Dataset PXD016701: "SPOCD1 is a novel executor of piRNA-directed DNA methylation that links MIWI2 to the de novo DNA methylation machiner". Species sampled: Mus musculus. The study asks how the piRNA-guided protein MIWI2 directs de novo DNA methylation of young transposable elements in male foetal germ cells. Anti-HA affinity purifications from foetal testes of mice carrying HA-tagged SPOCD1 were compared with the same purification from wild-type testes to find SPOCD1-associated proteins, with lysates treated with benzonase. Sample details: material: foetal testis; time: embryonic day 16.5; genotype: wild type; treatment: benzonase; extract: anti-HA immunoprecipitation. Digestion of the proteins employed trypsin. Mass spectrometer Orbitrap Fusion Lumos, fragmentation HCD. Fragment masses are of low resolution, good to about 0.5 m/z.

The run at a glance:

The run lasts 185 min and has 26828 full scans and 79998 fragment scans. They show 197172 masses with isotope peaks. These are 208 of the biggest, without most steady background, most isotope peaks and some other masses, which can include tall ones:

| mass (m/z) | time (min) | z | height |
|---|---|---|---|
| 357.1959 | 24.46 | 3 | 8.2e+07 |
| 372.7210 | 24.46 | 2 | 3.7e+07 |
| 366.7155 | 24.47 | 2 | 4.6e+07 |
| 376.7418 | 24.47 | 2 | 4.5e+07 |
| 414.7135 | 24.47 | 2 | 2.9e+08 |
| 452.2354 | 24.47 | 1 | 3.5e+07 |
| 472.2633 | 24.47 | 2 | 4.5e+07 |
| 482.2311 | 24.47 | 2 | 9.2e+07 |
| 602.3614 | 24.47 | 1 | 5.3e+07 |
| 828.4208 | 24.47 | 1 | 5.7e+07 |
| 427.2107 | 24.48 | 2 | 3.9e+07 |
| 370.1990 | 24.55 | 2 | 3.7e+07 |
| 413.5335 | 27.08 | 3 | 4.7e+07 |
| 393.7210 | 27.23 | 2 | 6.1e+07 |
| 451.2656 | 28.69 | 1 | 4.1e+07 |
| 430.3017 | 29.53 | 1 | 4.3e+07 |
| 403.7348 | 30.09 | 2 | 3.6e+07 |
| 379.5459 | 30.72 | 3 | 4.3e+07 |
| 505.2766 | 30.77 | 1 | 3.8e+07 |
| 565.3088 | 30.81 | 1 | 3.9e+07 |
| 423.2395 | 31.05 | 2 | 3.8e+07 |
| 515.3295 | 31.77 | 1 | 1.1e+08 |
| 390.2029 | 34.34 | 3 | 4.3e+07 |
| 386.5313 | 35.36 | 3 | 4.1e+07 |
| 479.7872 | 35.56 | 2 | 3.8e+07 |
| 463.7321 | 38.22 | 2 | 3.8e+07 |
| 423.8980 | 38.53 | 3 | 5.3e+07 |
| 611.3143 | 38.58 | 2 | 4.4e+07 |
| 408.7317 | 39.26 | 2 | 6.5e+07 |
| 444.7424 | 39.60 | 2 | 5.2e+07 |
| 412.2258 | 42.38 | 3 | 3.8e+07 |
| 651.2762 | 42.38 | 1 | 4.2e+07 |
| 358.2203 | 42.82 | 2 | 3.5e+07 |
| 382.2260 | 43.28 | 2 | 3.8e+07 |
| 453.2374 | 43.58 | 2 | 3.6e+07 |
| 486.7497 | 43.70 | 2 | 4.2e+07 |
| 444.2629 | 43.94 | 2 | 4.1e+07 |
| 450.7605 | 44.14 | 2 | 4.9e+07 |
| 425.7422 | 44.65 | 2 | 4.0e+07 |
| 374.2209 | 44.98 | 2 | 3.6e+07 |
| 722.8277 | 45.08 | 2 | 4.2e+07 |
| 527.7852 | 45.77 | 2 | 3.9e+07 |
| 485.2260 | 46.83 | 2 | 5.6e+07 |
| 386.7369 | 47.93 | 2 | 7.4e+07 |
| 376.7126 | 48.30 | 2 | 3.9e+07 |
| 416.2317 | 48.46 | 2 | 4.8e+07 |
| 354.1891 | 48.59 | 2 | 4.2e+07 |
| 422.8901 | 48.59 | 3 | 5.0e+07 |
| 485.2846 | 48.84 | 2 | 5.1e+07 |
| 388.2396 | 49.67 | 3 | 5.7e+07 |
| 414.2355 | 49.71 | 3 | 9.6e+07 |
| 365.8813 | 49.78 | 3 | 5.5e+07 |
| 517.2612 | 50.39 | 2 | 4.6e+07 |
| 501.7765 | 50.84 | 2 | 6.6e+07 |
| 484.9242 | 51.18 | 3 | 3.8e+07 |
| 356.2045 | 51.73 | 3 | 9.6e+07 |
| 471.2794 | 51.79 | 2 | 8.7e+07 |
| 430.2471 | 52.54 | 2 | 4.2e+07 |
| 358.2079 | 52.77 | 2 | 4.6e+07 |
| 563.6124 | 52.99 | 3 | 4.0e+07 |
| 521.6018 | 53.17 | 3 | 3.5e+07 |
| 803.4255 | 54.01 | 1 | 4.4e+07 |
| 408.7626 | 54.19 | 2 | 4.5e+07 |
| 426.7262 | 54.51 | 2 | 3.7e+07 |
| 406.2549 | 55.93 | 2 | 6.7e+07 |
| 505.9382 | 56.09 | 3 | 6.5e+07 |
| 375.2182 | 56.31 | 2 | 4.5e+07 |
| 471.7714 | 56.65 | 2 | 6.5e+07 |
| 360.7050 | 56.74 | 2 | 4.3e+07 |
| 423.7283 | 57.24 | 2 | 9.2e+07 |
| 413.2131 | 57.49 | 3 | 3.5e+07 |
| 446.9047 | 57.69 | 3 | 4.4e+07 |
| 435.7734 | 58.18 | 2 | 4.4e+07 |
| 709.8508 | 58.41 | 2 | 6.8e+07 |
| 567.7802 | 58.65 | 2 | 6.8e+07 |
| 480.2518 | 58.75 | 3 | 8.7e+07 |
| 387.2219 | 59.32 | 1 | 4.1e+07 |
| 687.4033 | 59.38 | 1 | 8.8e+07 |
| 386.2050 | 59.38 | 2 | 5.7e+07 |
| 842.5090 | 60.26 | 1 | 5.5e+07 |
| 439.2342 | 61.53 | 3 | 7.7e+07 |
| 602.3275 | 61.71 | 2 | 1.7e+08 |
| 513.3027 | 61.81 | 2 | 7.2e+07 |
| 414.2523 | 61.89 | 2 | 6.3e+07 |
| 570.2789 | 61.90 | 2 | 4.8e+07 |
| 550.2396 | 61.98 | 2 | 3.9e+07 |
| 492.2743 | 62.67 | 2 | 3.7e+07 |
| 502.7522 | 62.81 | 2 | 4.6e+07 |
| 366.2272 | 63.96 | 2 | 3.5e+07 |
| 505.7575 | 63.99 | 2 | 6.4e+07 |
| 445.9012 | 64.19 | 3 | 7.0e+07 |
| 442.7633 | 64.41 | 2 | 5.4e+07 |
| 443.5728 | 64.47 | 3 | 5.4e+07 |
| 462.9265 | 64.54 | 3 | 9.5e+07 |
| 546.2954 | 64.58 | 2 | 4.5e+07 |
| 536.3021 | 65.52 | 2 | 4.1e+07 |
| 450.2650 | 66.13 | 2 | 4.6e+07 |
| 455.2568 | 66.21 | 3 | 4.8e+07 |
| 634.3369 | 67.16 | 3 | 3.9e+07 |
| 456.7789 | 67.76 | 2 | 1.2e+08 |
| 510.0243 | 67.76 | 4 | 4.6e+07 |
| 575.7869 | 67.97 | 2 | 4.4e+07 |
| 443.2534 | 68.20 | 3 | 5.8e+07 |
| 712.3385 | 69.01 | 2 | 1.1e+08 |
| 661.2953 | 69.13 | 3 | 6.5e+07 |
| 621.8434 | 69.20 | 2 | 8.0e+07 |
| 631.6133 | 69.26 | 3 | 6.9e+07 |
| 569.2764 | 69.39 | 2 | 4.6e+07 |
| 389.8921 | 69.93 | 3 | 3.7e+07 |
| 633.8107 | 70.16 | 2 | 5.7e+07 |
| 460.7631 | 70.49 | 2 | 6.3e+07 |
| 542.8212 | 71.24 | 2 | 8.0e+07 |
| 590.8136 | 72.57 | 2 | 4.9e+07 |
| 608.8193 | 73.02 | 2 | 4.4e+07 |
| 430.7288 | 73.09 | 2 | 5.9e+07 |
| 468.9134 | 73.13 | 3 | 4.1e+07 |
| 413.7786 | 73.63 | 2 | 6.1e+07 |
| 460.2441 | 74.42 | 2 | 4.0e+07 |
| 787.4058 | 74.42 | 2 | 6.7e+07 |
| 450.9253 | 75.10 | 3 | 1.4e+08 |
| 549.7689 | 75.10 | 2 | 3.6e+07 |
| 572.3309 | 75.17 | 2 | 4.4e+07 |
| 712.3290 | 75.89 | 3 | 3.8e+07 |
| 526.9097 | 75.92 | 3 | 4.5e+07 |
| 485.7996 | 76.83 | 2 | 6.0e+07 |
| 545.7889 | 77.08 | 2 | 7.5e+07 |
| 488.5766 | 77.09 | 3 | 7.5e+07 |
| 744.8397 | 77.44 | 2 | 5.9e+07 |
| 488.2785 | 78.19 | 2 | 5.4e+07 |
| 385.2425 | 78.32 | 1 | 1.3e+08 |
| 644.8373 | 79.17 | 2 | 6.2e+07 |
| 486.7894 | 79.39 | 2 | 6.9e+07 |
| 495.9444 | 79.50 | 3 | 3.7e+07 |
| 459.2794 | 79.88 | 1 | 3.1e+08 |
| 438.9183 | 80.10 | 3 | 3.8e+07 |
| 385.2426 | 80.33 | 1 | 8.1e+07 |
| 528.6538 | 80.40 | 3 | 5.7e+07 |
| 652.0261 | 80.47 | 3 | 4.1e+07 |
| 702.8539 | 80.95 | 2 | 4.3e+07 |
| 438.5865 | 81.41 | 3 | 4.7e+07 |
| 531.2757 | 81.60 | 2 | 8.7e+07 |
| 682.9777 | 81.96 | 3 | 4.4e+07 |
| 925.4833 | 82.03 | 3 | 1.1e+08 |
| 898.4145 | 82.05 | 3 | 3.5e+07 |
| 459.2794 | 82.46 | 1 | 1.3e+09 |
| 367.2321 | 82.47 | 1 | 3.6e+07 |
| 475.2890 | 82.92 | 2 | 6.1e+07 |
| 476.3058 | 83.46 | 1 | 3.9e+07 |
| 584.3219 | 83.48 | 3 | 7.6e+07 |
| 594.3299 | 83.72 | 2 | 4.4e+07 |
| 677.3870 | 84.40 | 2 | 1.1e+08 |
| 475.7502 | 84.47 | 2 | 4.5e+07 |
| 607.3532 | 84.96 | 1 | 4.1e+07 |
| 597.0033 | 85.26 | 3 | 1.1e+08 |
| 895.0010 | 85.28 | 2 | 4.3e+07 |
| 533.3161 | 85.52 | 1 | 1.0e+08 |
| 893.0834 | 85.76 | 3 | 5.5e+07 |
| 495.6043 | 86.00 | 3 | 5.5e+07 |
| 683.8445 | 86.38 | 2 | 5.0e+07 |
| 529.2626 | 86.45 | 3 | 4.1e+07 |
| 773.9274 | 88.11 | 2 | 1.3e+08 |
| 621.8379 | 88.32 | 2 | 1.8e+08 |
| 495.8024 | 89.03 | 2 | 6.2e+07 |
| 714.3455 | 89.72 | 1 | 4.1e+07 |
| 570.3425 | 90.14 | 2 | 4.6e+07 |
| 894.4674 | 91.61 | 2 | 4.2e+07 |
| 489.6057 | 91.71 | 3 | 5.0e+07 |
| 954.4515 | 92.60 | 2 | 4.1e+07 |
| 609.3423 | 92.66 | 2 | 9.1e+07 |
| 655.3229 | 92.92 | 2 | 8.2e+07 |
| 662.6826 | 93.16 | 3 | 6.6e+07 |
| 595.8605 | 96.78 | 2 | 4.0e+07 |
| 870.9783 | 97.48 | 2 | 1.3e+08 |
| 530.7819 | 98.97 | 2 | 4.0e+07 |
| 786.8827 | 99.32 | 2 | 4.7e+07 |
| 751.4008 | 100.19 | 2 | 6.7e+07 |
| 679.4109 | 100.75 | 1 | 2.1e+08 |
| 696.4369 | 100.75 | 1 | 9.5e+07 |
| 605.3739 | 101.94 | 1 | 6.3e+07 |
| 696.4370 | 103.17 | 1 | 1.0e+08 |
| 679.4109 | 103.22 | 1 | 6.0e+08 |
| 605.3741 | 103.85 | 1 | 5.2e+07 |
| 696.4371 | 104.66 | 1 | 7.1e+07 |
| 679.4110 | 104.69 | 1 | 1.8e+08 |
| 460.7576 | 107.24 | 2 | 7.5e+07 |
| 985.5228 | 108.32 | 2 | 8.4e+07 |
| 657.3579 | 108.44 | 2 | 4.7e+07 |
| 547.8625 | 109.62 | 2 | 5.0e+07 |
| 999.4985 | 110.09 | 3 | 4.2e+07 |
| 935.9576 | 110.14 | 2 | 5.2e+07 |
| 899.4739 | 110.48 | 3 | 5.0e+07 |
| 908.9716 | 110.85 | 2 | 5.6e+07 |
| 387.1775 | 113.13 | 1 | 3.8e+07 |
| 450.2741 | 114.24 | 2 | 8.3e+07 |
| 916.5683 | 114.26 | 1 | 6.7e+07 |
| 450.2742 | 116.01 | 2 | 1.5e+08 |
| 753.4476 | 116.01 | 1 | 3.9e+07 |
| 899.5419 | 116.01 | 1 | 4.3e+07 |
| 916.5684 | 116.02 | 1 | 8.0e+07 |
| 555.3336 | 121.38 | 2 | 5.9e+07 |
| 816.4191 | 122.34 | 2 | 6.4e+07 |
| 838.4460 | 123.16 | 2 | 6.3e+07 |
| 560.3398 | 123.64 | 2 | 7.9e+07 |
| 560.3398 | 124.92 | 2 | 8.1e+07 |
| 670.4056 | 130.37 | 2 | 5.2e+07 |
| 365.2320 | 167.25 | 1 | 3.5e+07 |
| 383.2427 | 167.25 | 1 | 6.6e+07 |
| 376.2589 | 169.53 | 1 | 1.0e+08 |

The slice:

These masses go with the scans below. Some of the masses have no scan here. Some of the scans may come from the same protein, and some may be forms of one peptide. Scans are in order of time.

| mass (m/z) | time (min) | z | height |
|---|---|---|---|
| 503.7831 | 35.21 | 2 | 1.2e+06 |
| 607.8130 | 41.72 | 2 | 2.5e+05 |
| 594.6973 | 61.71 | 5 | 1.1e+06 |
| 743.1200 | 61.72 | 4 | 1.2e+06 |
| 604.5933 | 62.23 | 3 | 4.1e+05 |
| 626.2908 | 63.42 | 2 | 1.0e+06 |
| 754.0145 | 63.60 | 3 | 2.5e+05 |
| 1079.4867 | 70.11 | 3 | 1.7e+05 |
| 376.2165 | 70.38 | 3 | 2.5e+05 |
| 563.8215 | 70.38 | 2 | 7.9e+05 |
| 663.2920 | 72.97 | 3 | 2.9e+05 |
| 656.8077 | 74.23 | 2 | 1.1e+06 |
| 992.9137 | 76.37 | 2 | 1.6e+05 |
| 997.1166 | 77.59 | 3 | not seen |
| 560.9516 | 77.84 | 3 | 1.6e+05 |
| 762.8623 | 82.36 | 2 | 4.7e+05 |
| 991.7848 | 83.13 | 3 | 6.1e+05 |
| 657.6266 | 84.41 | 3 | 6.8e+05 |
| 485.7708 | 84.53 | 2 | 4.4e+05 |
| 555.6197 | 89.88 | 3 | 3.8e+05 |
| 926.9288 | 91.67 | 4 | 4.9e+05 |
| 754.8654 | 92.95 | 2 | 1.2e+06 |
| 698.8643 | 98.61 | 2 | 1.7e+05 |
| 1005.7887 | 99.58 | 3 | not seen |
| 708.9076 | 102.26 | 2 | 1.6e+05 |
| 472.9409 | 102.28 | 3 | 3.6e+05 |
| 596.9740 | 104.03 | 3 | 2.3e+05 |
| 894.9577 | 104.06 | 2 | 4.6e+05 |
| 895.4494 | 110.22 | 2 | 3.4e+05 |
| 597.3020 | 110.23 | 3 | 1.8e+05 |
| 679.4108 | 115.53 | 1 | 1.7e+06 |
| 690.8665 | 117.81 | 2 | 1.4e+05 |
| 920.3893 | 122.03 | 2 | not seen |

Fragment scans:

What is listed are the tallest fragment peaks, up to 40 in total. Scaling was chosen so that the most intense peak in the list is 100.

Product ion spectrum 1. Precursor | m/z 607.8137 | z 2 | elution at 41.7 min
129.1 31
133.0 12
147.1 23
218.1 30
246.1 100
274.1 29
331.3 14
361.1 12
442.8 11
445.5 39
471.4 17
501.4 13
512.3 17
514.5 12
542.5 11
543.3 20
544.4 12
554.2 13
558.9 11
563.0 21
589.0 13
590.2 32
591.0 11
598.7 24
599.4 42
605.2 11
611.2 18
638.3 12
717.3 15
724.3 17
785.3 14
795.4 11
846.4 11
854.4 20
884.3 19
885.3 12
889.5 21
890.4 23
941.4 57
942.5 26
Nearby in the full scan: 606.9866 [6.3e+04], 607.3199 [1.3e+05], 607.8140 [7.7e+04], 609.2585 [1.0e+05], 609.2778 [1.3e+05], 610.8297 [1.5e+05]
Peak assignments: 147.1 = y1 +K, 218.1 = y2 +A, 331.3 = y3 +I, 501.4 = y5 +AV, 638.3 = y6 +H, 854.4 = y8 +SE, 941.4 = y9 +S, 471.4 = y9++, 274.1 = b2 +C[Carbamidomethyl]L, 361.1 = b3 +S, 785.3 = b7, 884.3 = b8 +V, 442.8 = b8++, 129.1 = y1-H2O, 133.0 = a1, 246.1 = a2, 598.7 = precursor-H2O++, 885.3 = b8 isotope, 942.5 = y9 isotope
What it could be:
- C[Carbamidomethyl]LSSEHAVIAK (confident)

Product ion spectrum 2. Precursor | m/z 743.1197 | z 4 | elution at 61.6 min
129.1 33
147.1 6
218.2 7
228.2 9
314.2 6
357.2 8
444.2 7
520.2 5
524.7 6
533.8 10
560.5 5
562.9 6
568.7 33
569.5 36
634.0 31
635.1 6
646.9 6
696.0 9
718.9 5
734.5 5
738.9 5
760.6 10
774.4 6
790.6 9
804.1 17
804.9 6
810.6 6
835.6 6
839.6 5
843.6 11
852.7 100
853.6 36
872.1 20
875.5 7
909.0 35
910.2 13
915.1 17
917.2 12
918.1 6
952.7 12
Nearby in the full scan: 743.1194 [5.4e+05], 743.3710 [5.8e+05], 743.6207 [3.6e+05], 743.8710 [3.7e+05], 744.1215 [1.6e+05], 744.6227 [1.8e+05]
Peak assignments: 147.1 = y1 +K, 218.2 = y2 +A, 444.2 = y4 +LL, 774.4 = y7 +SKD, 875.5 = y8 +T, 696.0 = y13++, 760.6 = y14++ +E, 804.1 = y15++ +S, 852.7 = y16++ +P, 568.7 = y16+++, 917.2 = y17++ +E, 952.7 = y18++ +A, 872.1 = y25+++, 915.1 = y26+++ +E, 228.2 = b2 +VK, 357.2 = b3 +E, 533.8 = b10++, 569.5 = b11++ +A, 634.0 = b12++ +E, 790.6 = b15++ +PSE, 129.1 = y1-H2O, 314.2 = y3-NH3, 843.6 = y16-H2O++
What it could be:
- VKEPSHDTTAAEPSEVEESATSKDLLAK (confident)

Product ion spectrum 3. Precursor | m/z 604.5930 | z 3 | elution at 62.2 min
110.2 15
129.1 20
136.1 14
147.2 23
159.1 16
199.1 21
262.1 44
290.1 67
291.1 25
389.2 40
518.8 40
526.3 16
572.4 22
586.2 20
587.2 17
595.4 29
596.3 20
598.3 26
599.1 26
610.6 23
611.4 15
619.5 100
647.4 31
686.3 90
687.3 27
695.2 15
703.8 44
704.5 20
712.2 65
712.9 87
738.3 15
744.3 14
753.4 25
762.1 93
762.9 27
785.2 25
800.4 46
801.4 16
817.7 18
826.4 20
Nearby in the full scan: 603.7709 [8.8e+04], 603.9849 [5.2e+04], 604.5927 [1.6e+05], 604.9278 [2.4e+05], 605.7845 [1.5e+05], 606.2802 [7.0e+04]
Peak assignments: 686.3 = y5, 800.4 = y6 +N, 526.3 = y8++ +NH, 619.5 = y10++ +GE, 712.2 = y11++ +W, 762.1 = y12++ +V, 826.4 = y13++ +E, 290.1 = b2 +C[Carbamidomethyl]E, 389.2 = b3 +V, 262.1 = a2, 110.2 = Imm-H, 159.1 = Imm-W, 687.3 = y5 isotope, 801.4 = y6 isotope
What it could be:
- C[Carbamidomethyl]EVWGENHNPNNWR (confident)

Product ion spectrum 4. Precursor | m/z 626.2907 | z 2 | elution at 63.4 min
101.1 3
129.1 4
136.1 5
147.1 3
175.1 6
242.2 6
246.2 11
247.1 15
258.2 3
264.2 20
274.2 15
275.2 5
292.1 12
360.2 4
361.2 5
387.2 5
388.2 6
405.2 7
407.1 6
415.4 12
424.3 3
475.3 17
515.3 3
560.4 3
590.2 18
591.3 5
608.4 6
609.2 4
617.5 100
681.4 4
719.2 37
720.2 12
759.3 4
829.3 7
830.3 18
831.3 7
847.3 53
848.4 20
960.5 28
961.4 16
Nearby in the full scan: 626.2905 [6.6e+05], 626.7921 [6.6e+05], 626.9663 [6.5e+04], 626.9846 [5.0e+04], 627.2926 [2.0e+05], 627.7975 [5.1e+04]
Peak assignments: 175.1 = y1 +R, 361.2 = y2 +W, 475.3 = y3 +N, 590.2 = y4 +D, 719.2 = y5 +E, 360.2 = y5++, 847.3 = y6 +Q, 424.3 = y6++, 960.5 = y7 +I, 292.1 = b2 +QY, 405.2 = b3 +I, 829.3 = y6-H2O, 830.3 = y6-NH3, 415.4 = y6-H2O++, 274.2 = b2-H2O, 387.2 = b3-H2O, 388.2 = b3-NH3, 515.3 = b4-H2O, 759.3 = b6-H2O, 101.1 = a1, 264.2 = a2, 617.5 = precursor-H2O++, 136.1 = Imm-Y, 591.3 = y4 isotope, 720.2 = y5 isotope, 831.3 = y6-NH3 isotope, 848.4 = y6 isotope, 961.4 = y7 isotope
What it could be:
- QYIQEDNWR (confident)

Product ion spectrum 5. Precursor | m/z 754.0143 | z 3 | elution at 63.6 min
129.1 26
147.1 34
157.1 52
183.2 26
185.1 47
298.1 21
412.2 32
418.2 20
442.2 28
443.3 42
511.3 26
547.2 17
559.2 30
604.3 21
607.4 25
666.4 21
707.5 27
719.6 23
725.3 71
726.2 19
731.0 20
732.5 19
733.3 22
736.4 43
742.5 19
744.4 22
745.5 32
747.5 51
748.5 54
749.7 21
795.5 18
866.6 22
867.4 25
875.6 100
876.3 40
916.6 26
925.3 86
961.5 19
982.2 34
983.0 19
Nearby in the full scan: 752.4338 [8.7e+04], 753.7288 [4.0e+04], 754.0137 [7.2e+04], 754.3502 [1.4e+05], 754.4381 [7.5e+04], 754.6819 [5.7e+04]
Peak assignments: 147.1 = y1 +K, 418.2 = y4 +EAA, 547.2 = y5 +E, 733.3 = y6 +W, 961.5 = y8 +NN, 666.4 = y11++ +NKQ, 731.0 = y12++ +E, 795.5 = y13++ +E, 875.6 = y14++ +C[Carbamidomethyl], 925.3 = y15++ +V, 982.2 = y16++ +N, 725.3 = y18+++ +PL, 185.1 = b2 +SP, 298.1 = b3 +L, 412.2 = b4 +N, 511.3 = b5 +V, 707.5 = b12++, 129.1 = y1-H2O, 866.6 = y14-H2O++, 157.1 = a2
What it could be:
- SPLNVC[Carbamidomethyl]EENKQNNWEEAAK (confident)

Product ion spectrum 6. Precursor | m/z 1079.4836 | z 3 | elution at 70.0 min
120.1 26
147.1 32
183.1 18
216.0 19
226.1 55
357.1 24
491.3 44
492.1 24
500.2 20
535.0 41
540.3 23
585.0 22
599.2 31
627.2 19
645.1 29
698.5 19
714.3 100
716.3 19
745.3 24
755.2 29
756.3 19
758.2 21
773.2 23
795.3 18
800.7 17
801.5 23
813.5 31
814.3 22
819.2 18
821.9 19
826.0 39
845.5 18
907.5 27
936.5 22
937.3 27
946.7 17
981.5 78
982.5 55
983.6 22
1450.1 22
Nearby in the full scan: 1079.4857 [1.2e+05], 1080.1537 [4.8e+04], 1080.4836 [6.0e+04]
Peak assignments: 540.3 = y4, 627.2 = y5 +S, 714.3 = y6 +S, 813.5 = y7 +V, 981.5 = y9 +PA, 491.3 = y9++, 535.0 = y10++ +S, 800.7 = y15++, 821.9 = y23+++, 599.2 = b5, 773.2 = b7 +SS, 795.3 = y7-H2O, 183.1 = a2, 120.1 = Imm-F, 982.5 = y9 isotope
What it could be:
- IPQMESSPNSSSQDFSTSQESPAVSSHEVR selected as M+1 (tentative)
- IPQMESSPN[Deamidated]SSSQDFSTSQESPAVSSHEVR (doubtful)
- IPQMESSPNSSSQ[Deamidated]DFSTSQESPAVSSHEVR (doubtful)
- IPQMESSPNSSSQDFSTSQ[Deamidated]ESPAVSSHEVR (doubtful)

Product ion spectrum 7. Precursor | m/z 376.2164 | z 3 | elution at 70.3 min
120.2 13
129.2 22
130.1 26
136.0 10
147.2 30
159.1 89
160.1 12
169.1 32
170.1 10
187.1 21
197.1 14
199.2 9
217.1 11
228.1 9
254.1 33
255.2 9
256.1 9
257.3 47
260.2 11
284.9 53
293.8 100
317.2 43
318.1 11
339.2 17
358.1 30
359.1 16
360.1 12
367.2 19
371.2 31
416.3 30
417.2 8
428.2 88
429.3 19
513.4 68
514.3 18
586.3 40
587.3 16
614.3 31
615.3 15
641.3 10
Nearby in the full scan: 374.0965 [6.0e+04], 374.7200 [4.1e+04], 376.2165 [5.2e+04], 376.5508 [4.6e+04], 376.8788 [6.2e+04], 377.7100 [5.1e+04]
Peak assignments: 147.2 = y1 +K, 260.2 = y2 +L, 317.2 = y3 +G, 416.3 = y4 +V, 513.4 = y5 +P, 257.3 = y5++, 256.1 = b2 +RV, 371.2 = b3 +D, 428.2 = b4 +G, 614.3 = b5 +W, 130.1 = y1-NH3, 228.1 = a2, 159.1 = Imm-W, 417.2 = y4 isotope, 429.3 = b4 isotope, 514.3 = y5 isotope, 615.3 = b5 isotope
What it could be:
- RVDGWPVGLK (confident)

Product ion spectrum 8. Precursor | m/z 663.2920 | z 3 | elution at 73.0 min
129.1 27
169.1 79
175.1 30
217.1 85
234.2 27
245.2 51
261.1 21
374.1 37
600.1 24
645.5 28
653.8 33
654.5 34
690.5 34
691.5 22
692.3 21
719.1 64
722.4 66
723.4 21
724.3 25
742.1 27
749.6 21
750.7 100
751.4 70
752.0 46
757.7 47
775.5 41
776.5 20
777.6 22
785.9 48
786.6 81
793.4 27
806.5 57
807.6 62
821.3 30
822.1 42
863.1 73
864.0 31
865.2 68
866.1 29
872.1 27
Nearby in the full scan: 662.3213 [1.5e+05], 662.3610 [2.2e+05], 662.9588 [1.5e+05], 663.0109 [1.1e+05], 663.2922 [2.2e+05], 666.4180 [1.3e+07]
Peak assignments: 175.1 = y1 +R, 724.3 = y5, 722.4 = y11++, 750.7 = y12++ +G, 807.6 = y13++ +I, 872.1 = y14++ +E, 245.2 = b2 +LM, 374.1 = b3 +E, 217.1 = a2
What it could be:
- LMEIGPDDMNM[Oxidation]EEYKR selected as M+1 (tentative)
- LMEIGPDDM[Oxidation]NMEEYKR selected as M+1 (tentative)
Localization is not certain.

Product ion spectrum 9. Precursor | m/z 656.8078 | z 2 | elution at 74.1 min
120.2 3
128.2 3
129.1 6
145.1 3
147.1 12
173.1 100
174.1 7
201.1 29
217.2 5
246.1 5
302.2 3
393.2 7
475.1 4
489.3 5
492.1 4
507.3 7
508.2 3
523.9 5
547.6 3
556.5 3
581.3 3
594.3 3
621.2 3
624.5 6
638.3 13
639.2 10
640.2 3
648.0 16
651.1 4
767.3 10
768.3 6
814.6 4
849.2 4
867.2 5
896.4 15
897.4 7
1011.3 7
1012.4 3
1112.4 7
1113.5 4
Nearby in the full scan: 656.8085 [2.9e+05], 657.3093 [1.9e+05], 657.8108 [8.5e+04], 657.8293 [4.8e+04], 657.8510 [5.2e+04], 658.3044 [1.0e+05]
Peak assignments: 147.1 = y1 +K, 246.1 = y2 +V, 393.2 = y3 +F, 507.3 = y4 +N, 638.3 = y5 +M, 767.3 = y6 +E, 896.4 = y7 +E, 1011.3 = y8 +D, 1112.4 = y9 +T, 201.1 = b2 +TV, 302.2 = b3 +T, 129.1 = y1-H2O, 489.3 = y4-H2O, 621.2 = y5-NH3, 173.1 = a2, 648.0 = precursor-H2O++, 120.2 = Imm-F, 508.2 = y4 isotope, 768.3 = y6 isotope, 897.4 = y7 isotope, 1012.4 = y8 isotope, 1113.5 = y9 isotope
What it could be:
- TVTDEEMNFVK (confident)

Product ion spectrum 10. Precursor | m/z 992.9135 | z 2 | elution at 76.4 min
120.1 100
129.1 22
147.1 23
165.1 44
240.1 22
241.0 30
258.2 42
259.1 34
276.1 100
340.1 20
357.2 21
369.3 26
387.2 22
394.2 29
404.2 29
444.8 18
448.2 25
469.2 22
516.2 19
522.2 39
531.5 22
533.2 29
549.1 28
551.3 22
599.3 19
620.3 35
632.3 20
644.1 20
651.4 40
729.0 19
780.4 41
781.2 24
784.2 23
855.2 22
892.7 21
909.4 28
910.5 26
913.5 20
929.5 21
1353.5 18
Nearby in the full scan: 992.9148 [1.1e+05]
Peak assignments: 147.1 = y1 +K, 394.2 = y3 +SC[Carbamidomethyl], 522.2 = y4 +Q, 651.4 = y5 +E, 780.4 = y6 +E, 909.4 = y7 +E, 1353.5 = y10 +EEW, 276.1 = b2 +FQ, 404.2 = b3 +Q, 533.2 = b4 +E, 632.3 = b5 +V, 129.1 = y1-H2O, 258.2 = b2-H2O, 387.2 = b3-NH3, 516.2 = b4-NH3, 781.2 = y6 isotope
What it could be:
- FQQEVEEWEEEQSC[Carbamidomethyl]K (confident)

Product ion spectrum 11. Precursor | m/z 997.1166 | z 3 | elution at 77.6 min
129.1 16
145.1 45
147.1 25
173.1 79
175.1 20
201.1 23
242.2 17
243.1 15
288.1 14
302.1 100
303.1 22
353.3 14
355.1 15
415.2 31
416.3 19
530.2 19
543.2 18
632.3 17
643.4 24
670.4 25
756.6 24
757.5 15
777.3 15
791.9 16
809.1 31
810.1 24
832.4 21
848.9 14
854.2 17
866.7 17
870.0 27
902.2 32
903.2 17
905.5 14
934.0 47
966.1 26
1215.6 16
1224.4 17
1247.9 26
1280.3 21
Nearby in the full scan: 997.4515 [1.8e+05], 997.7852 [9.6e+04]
Peak assignments: 175.1 = y1 +R, 288.1 = y2 +L, 416.3 = y3 +Q, 530.2 = y4 +N, 643.4 = y5 +L, 756.6 = y6 +L, 809.1 = y14++, 866.7 = y15++ +D, 902.2 = y16++ +A, 966.1 = y18++ +GA, 1224.4 = y23++, 173.1 = b2 +TA, 302.1 = b3 +E, 415.2 = b4 +L, 543.2 = b5 +Q, 145.1 = a2, 757.5 = y6 isotope
What it could be:
- TAELQQDDSAGAADGHGSSC[Carbamidomethyl]QM[Oxidation]LLNQLR (confident)

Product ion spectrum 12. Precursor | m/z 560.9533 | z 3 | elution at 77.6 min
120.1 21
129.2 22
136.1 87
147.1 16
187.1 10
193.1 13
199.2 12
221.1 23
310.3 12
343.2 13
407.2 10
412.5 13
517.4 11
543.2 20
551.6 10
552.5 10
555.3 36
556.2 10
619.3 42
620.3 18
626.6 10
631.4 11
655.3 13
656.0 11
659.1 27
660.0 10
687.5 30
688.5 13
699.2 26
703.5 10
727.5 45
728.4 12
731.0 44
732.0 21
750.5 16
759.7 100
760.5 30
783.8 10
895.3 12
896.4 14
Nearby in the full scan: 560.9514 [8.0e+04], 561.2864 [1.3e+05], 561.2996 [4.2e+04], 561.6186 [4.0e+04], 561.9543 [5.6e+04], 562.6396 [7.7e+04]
Peak assignments: 147.1 = y1 +K, 407.2 = y3 +M[Oxidation]L, 619.3 = y5 +PD, 310.3 = y5++, 659.1 = y11++, 687.5 = y12++ +G, 731.0 = y13++ +S, 759.7 = y14++ +G, 221.1 = b2 +YG, 129.2 = y1-H2O, 750.5 = y14-H2O++, 193.1 = a2, 555.3 = precursor-H2O+++, 120.1 = Imm-F, 136.1 = Imm-Y, 620.3 = y5 isotope
What it could be:
- YGSGPSRFPLPDM[Oxidation]LK (confident)

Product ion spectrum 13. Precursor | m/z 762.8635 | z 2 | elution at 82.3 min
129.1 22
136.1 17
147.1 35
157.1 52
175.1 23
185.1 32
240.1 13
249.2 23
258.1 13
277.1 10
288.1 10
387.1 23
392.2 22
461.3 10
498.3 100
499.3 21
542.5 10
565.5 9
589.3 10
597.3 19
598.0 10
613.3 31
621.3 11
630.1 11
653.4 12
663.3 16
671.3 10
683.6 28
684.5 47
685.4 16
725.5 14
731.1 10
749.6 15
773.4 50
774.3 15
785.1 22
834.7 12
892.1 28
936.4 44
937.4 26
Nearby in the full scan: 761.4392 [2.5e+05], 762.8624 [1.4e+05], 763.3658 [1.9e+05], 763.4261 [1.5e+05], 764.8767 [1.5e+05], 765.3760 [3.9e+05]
Peak assignments: 175.1 = y1 +R, 288.1 = y2 +L, 498.3 = y4 +PL, 613.3 = y5 +D, 773.4 = y6 +C[Carbamidomethyl], 387.1 = y6++, 936.4 = y7 +Y, 542.5 = y8++ +M[Oxidation], 185.1 = b2 +AI, 589.3 = b5 +EQM[Oxidation], 157.1 = a2 or y1-H2O, 136.1 = Imm-Y, 499.3 = y4 isotope, 774.3 = y6 isotope, 937.4 = y7 isotope
What it could be:
- AIEQM[Oxidation]YC[Carbamidomethyl]DPLLR (confident)

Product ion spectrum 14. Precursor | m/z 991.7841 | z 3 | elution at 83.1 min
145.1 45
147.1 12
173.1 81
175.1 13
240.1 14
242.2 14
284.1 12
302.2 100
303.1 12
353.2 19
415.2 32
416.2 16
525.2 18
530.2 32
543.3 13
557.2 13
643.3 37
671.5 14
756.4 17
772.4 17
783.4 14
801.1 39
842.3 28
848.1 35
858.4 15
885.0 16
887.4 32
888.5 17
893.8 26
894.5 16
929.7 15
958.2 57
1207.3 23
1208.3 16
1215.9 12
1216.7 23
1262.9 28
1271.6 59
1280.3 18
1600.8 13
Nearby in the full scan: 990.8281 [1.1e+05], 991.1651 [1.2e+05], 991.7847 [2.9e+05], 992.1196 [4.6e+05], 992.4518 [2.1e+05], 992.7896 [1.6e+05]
Against scan 11, the neutral mass is about 16.00 Da lighter. Recurring here: that scan's b3, b4, b5, y1, y3, y4, y5 and y6. Shifted by that mass, divided by the ion's charge: scan 11's y14++ to 801.1, y15++ to 858.4, y16++ to 893.8, y23++ to 1215.9.
Peak assignments: 175.1 = y1 +R, 416.2 = y3 +QL, 530.2 = y4 +N, 643.3 = y5 +L, 756.4 = y6 +L, 887.4 = y7 +M, 772.4 = y13++, 1600.8 = y14 +G, 801.1 = y14++, 858.4 = y15++ +D, 893.8 = y16++ +A, 929.7 = y17++ +A, 1215.9 = y23++, 1280.3 = y24++ +Q, 173.1 = b2 +TA, 302.2 = b3 +E, 415.2 = b4 +L, 543.3 = b5 +Q, 885.0 = y16-H2O++, 284.1 = b3-H2O, 525.2 = b5-H2O, 145.1 = a2, 958.2 = y18++ or y27+++, 888.5 = y7 isotope
What it could be:
- TAELQQDDSAGAADGHGSSC[Carbamidomethyl]QMLLNQLR (confident)

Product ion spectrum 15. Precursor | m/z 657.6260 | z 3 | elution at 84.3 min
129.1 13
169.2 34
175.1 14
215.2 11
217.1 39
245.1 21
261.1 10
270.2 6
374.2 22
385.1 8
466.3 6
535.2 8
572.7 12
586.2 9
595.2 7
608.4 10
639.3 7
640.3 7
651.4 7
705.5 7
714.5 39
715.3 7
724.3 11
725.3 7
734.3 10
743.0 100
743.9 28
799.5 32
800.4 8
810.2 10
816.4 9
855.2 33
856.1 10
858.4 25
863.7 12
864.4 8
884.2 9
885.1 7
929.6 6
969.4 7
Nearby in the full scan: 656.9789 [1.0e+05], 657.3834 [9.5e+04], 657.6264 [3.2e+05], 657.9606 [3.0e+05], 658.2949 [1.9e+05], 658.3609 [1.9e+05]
Peak assignments: 175.1 = y1 +R, 466.3 = y3 +YK, 595.2 = y4 +E, 724.3 = y5 +E, 969.4 = y7 +NM, 608.4 = y9++ +DM, 714.5 = y11++ +PD, 743.0 = y12++ +G, 799.5 = y13++ +I, 863.7 = y14++ +E, 929.6 = y15++ +M, 245.1 = b2 +LM, 374.2 = b3 +E, 217.1 = a2, 855.2 = y6 or y14-H2O++
What it could be:
- LMEIGPDDMNMEEYKR (confident)

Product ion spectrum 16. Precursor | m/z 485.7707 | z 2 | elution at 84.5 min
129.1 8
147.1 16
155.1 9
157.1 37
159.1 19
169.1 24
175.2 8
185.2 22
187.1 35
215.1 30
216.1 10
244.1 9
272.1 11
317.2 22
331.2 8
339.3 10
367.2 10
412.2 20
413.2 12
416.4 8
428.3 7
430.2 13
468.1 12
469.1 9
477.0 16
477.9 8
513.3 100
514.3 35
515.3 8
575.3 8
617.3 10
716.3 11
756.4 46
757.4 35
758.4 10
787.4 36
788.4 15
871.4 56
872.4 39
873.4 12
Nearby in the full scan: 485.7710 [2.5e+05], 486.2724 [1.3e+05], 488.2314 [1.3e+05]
Compared with scan 7, this peptide measures about 156.10 Da lighter. The peaks in common include scan 7's y1, y3, y4 and y5. Moved by the same mass: that scan's b3 to 215.1 (b2 here), b4 to 272.1 (b3 here).
Peak assignments: 147.1 = y1 +K, 317.2 = y3 +GL, 416.4 = y4 +V, 513.3 = y5 +P, 756.4 = y7 +GW, 871.4 = y8 +D, 215.1 = b2 +VD, 272.1 = b3 +G, 129.1 = y1-H2O, 187.1 = a2, 244.1 = a3, 430.2 = a4, 477.0 = precursor-H2O++, 159.1 = Imm-W, 514.3 = y5 isotope, 872.4 = y8 isotope
What it could be:
- VDGWPVGLK (confident)

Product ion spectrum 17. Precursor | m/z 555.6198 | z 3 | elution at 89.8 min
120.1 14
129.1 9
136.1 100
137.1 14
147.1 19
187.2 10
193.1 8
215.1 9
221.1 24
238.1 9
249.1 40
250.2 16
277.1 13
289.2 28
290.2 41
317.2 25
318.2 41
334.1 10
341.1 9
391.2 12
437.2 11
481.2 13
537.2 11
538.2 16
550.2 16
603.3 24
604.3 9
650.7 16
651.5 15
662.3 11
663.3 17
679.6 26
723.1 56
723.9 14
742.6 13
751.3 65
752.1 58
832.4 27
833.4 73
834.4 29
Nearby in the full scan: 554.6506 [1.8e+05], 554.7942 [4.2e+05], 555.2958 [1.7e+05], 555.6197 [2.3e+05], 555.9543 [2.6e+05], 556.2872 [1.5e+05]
Relative to scan 12, the neutral mass is about 16.00 Da lighter. Recurring here: that scan's b2 and y1. Shifted by that mass, divided by the ion's charge: scan 12's y3 to 391.2, y5 to 603.3, y11++ to 650.7, y12++ to 679.6, y13++ to 723.1.
Peak assignments: 147.1 = y1 +K, 391.2 = y3 +ML, 603.3 = y5 +PD, 481.2 = y8++ +FPL, 650.7 = y11++ +PSR, 679.6 = y12++ +G, 723.1 = y13++ +S, 751.3 = y14++ +G, 221.1 = b2 +YG, 129.1 = y1-H2O, 742.6 = y14-H2O++, 290.2 = b3-H2O, 193.1 = a2, 120.1 = Imm-F, 136.1 = Imm-Y, 604.3 = y5 isotope
What it could be:
- YGSGPSRFPLPDMLK (confident)

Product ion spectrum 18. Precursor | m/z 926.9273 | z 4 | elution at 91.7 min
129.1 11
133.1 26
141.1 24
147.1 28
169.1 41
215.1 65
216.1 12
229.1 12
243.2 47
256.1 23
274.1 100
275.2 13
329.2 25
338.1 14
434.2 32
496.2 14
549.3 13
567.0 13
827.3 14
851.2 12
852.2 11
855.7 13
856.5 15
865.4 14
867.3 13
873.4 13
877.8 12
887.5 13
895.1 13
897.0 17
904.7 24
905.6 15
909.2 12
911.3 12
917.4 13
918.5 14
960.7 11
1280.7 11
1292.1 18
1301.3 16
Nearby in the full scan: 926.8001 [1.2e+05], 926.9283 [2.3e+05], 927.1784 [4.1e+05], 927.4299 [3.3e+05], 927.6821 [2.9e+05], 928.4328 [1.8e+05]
Peak assignments: 274.1 = y3 +PAS, 434.2 = y4 +C[Carbamidomethyl], 917.4 = y25+++, 243.2 = b2 +EI, 1301.3 = b24++, 256.1 = y3-H2O, 338.1 = b3-H2O, 496.2 = b5-H2O, 1292.1 = b24-H2O++, 215.1 = a2
What it could be:
- EILGTAQSVGC[Carbamidomethyl]N[Deamidated]VDGRHPHDIIDDINSGAVEC[Carbamidomethyl]PAS (doubtful)
- EILGTAQSVGC[Carbamidomethyl]NVDGRHPHDIIDDIN[Deamidated]SGAVEC[Carbamidomethyl]PAS (doubtful)
- EILGTAQ[Deamidated]SVGC[Carbamidomethyl]NVDGRHPHDIIDDINSGAVEC[Carbamidomethyl]PAS (doubtful)
- EILGTAQSVGC[Carbamidomethyl]NVDGR[Deamidated]HPHDIIDDINSGAVEC[Carbamidomethyl]PAS (doubtful)
Localization is not certain.

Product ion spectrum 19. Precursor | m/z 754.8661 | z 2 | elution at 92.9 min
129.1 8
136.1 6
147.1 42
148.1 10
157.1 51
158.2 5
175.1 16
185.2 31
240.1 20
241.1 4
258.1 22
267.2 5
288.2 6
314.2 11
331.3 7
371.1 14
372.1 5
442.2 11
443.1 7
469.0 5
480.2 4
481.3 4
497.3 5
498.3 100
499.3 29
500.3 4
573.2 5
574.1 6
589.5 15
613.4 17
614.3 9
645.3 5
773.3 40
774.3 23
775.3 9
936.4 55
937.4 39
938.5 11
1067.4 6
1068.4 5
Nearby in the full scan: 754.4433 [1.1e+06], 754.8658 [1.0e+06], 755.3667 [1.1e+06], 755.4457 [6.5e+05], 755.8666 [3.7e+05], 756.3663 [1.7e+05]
Against scan 13, the neutral mass is about 15.99 Da lighter. The peaks in common include that scan's b2, y1, y2, y4, y5, y6 and y7. Shifted by that mass: that scan's b5 to 573.2.
Peak assignments: 175.1 = y1 +R, 288.2 = y2 +L, 498.3 = y4 +PL, 613.4 = y5 +D, 773.3 = y6 +C[Carbamidomethyl], 936.4 = y7 +Y, 469.0 = y7++, 1067.4 = y8 +M, 185.2 = b2 +AI, 314.2 = b3 +E, 442.2 = b4 +Q, 573.2 = b5 +M, 589.5 = y9-H2O++, 157.1 = a2, 136.1 = Imm-Y, 499.3 = y4 isotope, 614.3 = y5 isotope, 774.3 = y6 isotope, 937.4 = y7 isotope, 1068.4 = y8 isotope
What it could be:
- AIEQMYC[Carbamidomethyl]DPLLR (confident)

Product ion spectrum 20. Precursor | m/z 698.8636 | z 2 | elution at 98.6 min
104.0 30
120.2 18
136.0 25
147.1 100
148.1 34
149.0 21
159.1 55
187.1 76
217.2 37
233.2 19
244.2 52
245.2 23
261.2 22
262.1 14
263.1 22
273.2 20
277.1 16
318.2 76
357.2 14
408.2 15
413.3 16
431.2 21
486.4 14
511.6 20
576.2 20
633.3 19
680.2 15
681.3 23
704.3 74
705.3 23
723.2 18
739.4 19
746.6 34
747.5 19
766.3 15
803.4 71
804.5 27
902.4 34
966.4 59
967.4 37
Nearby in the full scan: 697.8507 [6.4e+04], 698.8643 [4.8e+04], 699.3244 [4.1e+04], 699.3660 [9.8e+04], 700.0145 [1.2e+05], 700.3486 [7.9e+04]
Peak assignments: 147.1 = y1 +K, 244.2 = y2 +P, 357.2 = y3 +I, 633.3 = y5 +EM[Oxidation], 704.3 = y6 +A, 803.4 = y7 +V, 966.4 = y8 +Y, 187.1 = b2 +SV, 318.2 = b3 +M, 431.2 = b4 +L, 413.3 = b4-H2O, 576.2 = b5-H2O, 159.1 = a2, 104.0 = Imm-M, 136.0 = Imm-Y, 705.3 = y6 isotope, 804.5 = y7 isotope, 967.4 = y8 isotope
What it could be:
- SVMLYVAEM[Oxidation]IPK (confident)

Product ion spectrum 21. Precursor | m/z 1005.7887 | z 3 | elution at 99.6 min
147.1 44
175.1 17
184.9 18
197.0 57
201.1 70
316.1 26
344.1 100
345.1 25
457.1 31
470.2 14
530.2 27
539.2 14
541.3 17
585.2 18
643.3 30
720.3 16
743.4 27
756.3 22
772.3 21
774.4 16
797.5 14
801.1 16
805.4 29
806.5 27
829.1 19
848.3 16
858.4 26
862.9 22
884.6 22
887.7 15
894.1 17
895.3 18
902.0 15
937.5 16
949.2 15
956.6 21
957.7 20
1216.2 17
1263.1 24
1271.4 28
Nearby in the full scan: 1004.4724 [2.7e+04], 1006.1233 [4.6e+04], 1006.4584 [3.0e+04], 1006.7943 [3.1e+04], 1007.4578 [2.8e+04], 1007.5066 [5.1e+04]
Against scan 14, the neutral mass is about 42.01 Da heavier. Recurring here: scan 14's y4, y5, y6, y13++, y14++, y15++, y16++ and y23++. Shifted by that mass: scan 14's b3 to 344.1, b4 to 457.1, b5 to 585.2.
Peak assignments: 175.1 = y1 +R, 530.2 = y4 +NQL, 643.3 = y5 +L, 756.3 = y6 +L, 772.3 = y13++, 801.1 = y14++ +G, 858.4 = y15++ +D, 894.1 = y16++ +A, 1216.2 = y23++, 344.1 = b3 +[Acetyl]-TAE, 457.1 = b4 +L, 585.2 = b5 +Q, 805.4 = b16++, 197.0 = b2-H2O, 316.1 = a3
What it could be:
- [Acetyl]-TAELQQDDSAGAADGHGSSC[Carbamidomethyl]QMLLNQLR (confident)

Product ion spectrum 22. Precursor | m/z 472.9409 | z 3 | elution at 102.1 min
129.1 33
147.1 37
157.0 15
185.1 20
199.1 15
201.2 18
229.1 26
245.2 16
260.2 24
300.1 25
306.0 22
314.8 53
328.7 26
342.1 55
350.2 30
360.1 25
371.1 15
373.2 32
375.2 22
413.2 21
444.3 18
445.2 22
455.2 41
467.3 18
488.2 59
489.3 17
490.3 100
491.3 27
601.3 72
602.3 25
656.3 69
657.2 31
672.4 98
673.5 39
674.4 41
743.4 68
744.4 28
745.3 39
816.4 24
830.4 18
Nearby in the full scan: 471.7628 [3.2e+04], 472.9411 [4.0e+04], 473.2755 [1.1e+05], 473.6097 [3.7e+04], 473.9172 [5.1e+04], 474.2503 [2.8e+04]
Peak assignments: 147.1 = y1 +K, 260.2 = y2 +L, 488.2 = y4 +DL, 601.3 = y5 +L, 672.4 = y6 +A, 743.4 = y7 +A, 830.4 = y8 +S, 375.2 = b3 +KFV, 490.3 = b4 +D, 674.4 = b6 +PS, 745.3 = b7 +A, 816.4 = b8 +A, 129.1 = y1-H2O, 328.7 = b6-H2O++, 373.2 = y3 or b7++, 489.3 = y4 isotope, 491.3 = b4 isotope, 602.3 = y5 isotope, 673.5 = y6 isotope, 744.4 = y7 isotope
What it could be:
- KFVDPSAALDLLK (confident)

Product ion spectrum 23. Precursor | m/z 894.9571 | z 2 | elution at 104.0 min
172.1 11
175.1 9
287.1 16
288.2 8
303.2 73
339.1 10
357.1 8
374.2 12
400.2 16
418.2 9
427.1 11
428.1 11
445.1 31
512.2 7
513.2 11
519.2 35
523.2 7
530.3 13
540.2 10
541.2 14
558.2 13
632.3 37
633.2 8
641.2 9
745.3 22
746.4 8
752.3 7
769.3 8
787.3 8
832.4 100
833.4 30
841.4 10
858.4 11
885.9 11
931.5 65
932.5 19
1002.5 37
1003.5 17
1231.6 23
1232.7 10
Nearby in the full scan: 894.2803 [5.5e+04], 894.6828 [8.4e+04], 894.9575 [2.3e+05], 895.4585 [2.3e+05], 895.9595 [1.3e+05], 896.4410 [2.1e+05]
Peak assignments: 175.1 = y1 +R, 303.2 = y2 +Q, 418.2 = y3 +D, 519.2 = y4 +T, 632.3 = y5 +L, 745.3 = y6 +L, 832.4 = y7 +S, 931.5 = y8 +V, 1002.5 = y9 +A, 1231.6 = y11 +TQ, 445.1 = b5, 558.2 = b6 +I, 787.3 = b8 +TQ, 858.4 = b9 +A, 400.2 = y3-H2O, 427.1 = b5-H2O, 428.1 = b5-NH3, 540.2 = b6-H2O, 541.2 = b6-NH3, 641.2 = b7-H2O, 769.3 = b8-H2O, 841.4 = b9-NH3, 530.3 = a6, 885.9 = precursor-H2O++, 633.2 = y5 isotope, 746.4 = y6 isotope, 833.4 = y7 isotope, 932.5 = y8 isotope, 1003.5 = y9 isotope, 1232.7 = y11 isotope
What it could be:
- ASNGDITQAVSLLTDQR (confident)

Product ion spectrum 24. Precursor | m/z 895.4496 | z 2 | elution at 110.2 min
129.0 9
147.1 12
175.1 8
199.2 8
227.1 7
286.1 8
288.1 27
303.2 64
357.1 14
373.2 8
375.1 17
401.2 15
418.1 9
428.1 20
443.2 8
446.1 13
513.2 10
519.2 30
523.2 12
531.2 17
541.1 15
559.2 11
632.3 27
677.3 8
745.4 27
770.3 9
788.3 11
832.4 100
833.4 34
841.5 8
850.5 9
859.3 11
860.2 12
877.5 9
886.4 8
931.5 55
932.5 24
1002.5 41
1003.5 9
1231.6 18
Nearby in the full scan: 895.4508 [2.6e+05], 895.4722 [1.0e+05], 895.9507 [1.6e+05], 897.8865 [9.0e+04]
Compared with scan 23, the neutral mass is about 0.99 Da heavier. Recurring here: that scan's y2, y4, y5, y6, y7, y8, y9 and y11.
Peak assignments: 175.1 = y1 +R, 303.2 = y2 +Q, 519.2 = y4 +TD, 632.3 = y5 +L, 745.4 = y6 +L, 832.4 = y7 +S, 931.5 = y8 +V, 1002.5 = y9 +A, 1231.6 = y11 +TQ, 860.2 = y16++, 446.1 = b5, 559.2 = b6 +I, 788.3 = b8 +TQ, 859.3 = b9 +A, 286.1 = y2-NH3, 401.2 = y3-NH3, 428.1 = b5-H2O, 541.1 = b6-H2O, 770.3 = b8-H2O, 531.2 = a6, 418.1 = y3 or a5, 886.4 = precursor-H2O++, 833.4 = y7 isotope, 932.5 = y8 isotope, 1003.5 = y9 isotope
What it could be:
- ASN[Deamidated]GDITQAVSLLTDQR (fairly confident)

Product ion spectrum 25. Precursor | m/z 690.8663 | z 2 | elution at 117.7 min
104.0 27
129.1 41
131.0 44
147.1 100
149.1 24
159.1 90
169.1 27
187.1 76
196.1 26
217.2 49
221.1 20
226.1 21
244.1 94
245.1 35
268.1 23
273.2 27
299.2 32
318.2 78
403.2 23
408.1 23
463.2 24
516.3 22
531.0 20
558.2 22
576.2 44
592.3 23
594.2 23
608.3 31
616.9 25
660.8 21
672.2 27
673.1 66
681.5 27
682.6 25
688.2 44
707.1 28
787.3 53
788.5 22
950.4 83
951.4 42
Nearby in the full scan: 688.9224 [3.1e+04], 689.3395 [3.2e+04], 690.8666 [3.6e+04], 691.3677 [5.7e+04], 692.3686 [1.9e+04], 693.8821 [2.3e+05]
Compared with scan 20, this peptide measures about 15.99 Da lighter. Shared peaks include scan 20's b2, b3, y1 and y2. Shifted by that mass: that scan's y6 to 688.2, y7 to 787.3, y8 to 950.4.
Peak assignments: 147.1 = y1 +K, 244.1 = y2 +P, 688.2 = y6, 787.3 = y7 +V, 950.4 = y8 +Y, 187.1 = b2 +SV, 318.2 = b3 +M, 594.2 = b5 +LY, 129.1 = y1-H2O, 226.1 = y2-H2O, 169.1 = b2-H2O, 576.2 = b5-H2O, 159.1 = a2, 403.2 = a4, 104.0 = Imm-M, 788.5 = y7 isotope, 951.4 = y8 isotope
What it could be:
- SVMLYVAEMIPK (confident)

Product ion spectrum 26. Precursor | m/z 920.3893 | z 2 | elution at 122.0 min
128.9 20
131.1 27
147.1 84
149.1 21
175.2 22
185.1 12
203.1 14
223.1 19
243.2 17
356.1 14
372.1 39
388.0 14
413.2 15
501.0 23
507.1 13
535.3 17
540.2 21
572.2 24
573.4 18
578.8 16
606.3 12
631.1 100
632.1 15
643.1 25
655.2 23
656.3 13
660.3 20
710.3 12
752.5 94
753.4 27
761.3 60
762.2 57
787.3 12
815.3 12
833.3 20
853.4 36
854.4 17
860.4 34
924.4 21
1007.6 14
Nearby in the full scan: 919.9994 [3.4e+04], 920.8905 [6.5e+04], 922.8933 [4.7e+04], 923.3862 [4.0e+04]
Peak assignments: 175.2 = y1 +R, 833.3 = y7, 540.2 = y9++ +VM[Oxidation], 243.2 = b2 +KN, 372.1 = b3 +E, 501.0 = b4 +E, 761.3 = b6 +ME, 860.4 = b7 +V, 815.3 = y7-H2O
What it could be:
- KNEEMEVM[Oxidation]EVEDEGR (confident)

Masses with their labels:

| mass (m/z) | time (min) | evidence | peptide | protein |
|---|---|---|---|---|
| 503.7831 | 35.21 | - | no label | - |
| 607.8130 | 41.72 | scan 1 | C[Carbamidomethyl]LSSEHAVIAK | Usp28 |
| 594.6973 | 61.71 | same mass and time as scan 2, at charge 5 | VKEPSHDTTAAEPSEVEESATSKDLLAK | Usp28 |
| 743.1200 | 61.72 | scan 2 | VKEPSHDTTAAEPSEVEESATSKDLLAK | Usp28 |
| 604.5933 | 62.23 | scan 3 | C[Carbamidomethyl]EVWGENHNPNNWR | Usp28 |
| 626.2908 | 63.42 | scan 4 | QYIQEDNWR | Usp28 |
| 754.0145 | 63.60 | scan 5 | SPLNVC[Carbamidomethyl]EENKQNNWEEAAK | Krit1 |
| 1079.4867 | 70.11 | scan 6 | IPQMESSPNSSSQDFSTSQESPAVSSHEVR selected as M+1 (modification uncertain) | Usp28 |
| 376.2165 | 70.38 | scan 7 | RVDGWPVGLK | Usp28 |
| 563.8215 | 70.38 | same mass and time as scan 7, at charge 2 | RVDGWPVGLK | Usp28 |
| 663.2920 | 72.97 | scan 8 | LMEIGPDDMNM[Oxidation]EEYKR selected as M+1 (site uncertain) | Usp28 |
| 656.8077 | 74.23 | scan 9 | TVTDEEMNFVK | Usp28 |
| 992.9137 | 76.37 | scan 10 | FQQEVEEWEEEQSC[Carbamidomethyl]K | Usp28 |
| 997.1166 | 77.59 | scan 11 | TAELQQDDSAGAADGHGSSC[Carbamidomethyl]QM[Oxidation]LLNQLR | Usp28 |
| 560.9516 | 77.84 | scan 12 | YGSGPSRFPLPDM[Oxidation]LK | Usp28 |
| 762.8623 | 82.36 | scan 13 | AIEQM[Oxidation]YC[Carbamidomethyl]DPLLR | Usp28 |
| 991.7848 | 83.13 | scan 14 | TAELQQDDSAGAADGHGSSC[Carbamidomethyl]QMLLNQLR | Usp28 |
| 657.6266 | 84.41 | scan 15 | LMEIGPDDMNMEEYKR | Usp28 |
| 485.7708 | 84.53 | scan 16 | VDGWPVGLK | Usp28 |
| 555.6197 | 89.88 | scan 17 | YGSGPSRFPLPDMLK | Usp28 |
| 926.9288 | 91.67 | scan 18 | EILGTAQSVGC[Carbamidomethyl]N[Deamidated]VDGRHPHDIIDDINSGAVEC[Carbamidomethyl]PAS (only a guess) | Rpl12, if the peptide is right |
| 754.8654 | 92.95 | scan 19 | AIEQMYC[Carbamidomethyl]DPLLR | Usp28 |
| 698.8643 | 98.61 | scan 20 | SVMLYVAEM[Oxidation]IPK | Srp19 |
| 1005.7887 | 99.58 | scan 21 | [Acetyl]-TAELQQDDSAGAADGHGSSC[Carbamidomethyl]QMLLNQLR | Usp28 |
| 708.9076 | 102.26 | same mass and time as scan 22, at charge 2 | KFVDPSAALDLLK | Usp28 |
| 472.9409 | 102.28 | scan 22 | KFVDPSAALDLLK | Usp28 |
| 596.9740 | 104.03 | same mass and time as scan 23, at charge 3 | ASNGDITQAVSLLTDQR | Usp28 |
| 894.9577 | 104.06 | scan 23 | ASNGDITQAVSLLTDQR | Usp28 |
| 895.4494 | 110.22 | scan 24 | ASN[Deamidated]GDITQAVSLLTDQR | Usp28 |
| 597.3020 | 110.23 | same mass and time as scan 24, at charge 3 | ASN[Deamidated]GDITQAVSLLTDQR | Usp28 |
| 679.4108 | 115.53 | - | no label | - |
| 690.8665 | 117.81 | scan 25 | SVMLYVAEMIPK | Srp19 |
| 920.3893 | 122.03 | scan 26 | KNEEMEVM[Oxidation]EVEDEGR | Mfap1a |

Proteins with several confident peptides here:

- Scans 1, 2, 3, 4, 6, 7, 8, 9, 10, 11, 12, 13, 14, 15, 16, 17, 19, 21, 22, 23 and 24: 15 peptides of Ubiquitin carboxyl-terminal hydrolase 28 (Usp28, Q5I043). These scans cover residues 2-29, 46-90, 142-165, 231-243, 433-447, 537-547, 574-585, 685-749 and 846-861 of its 1051 residues.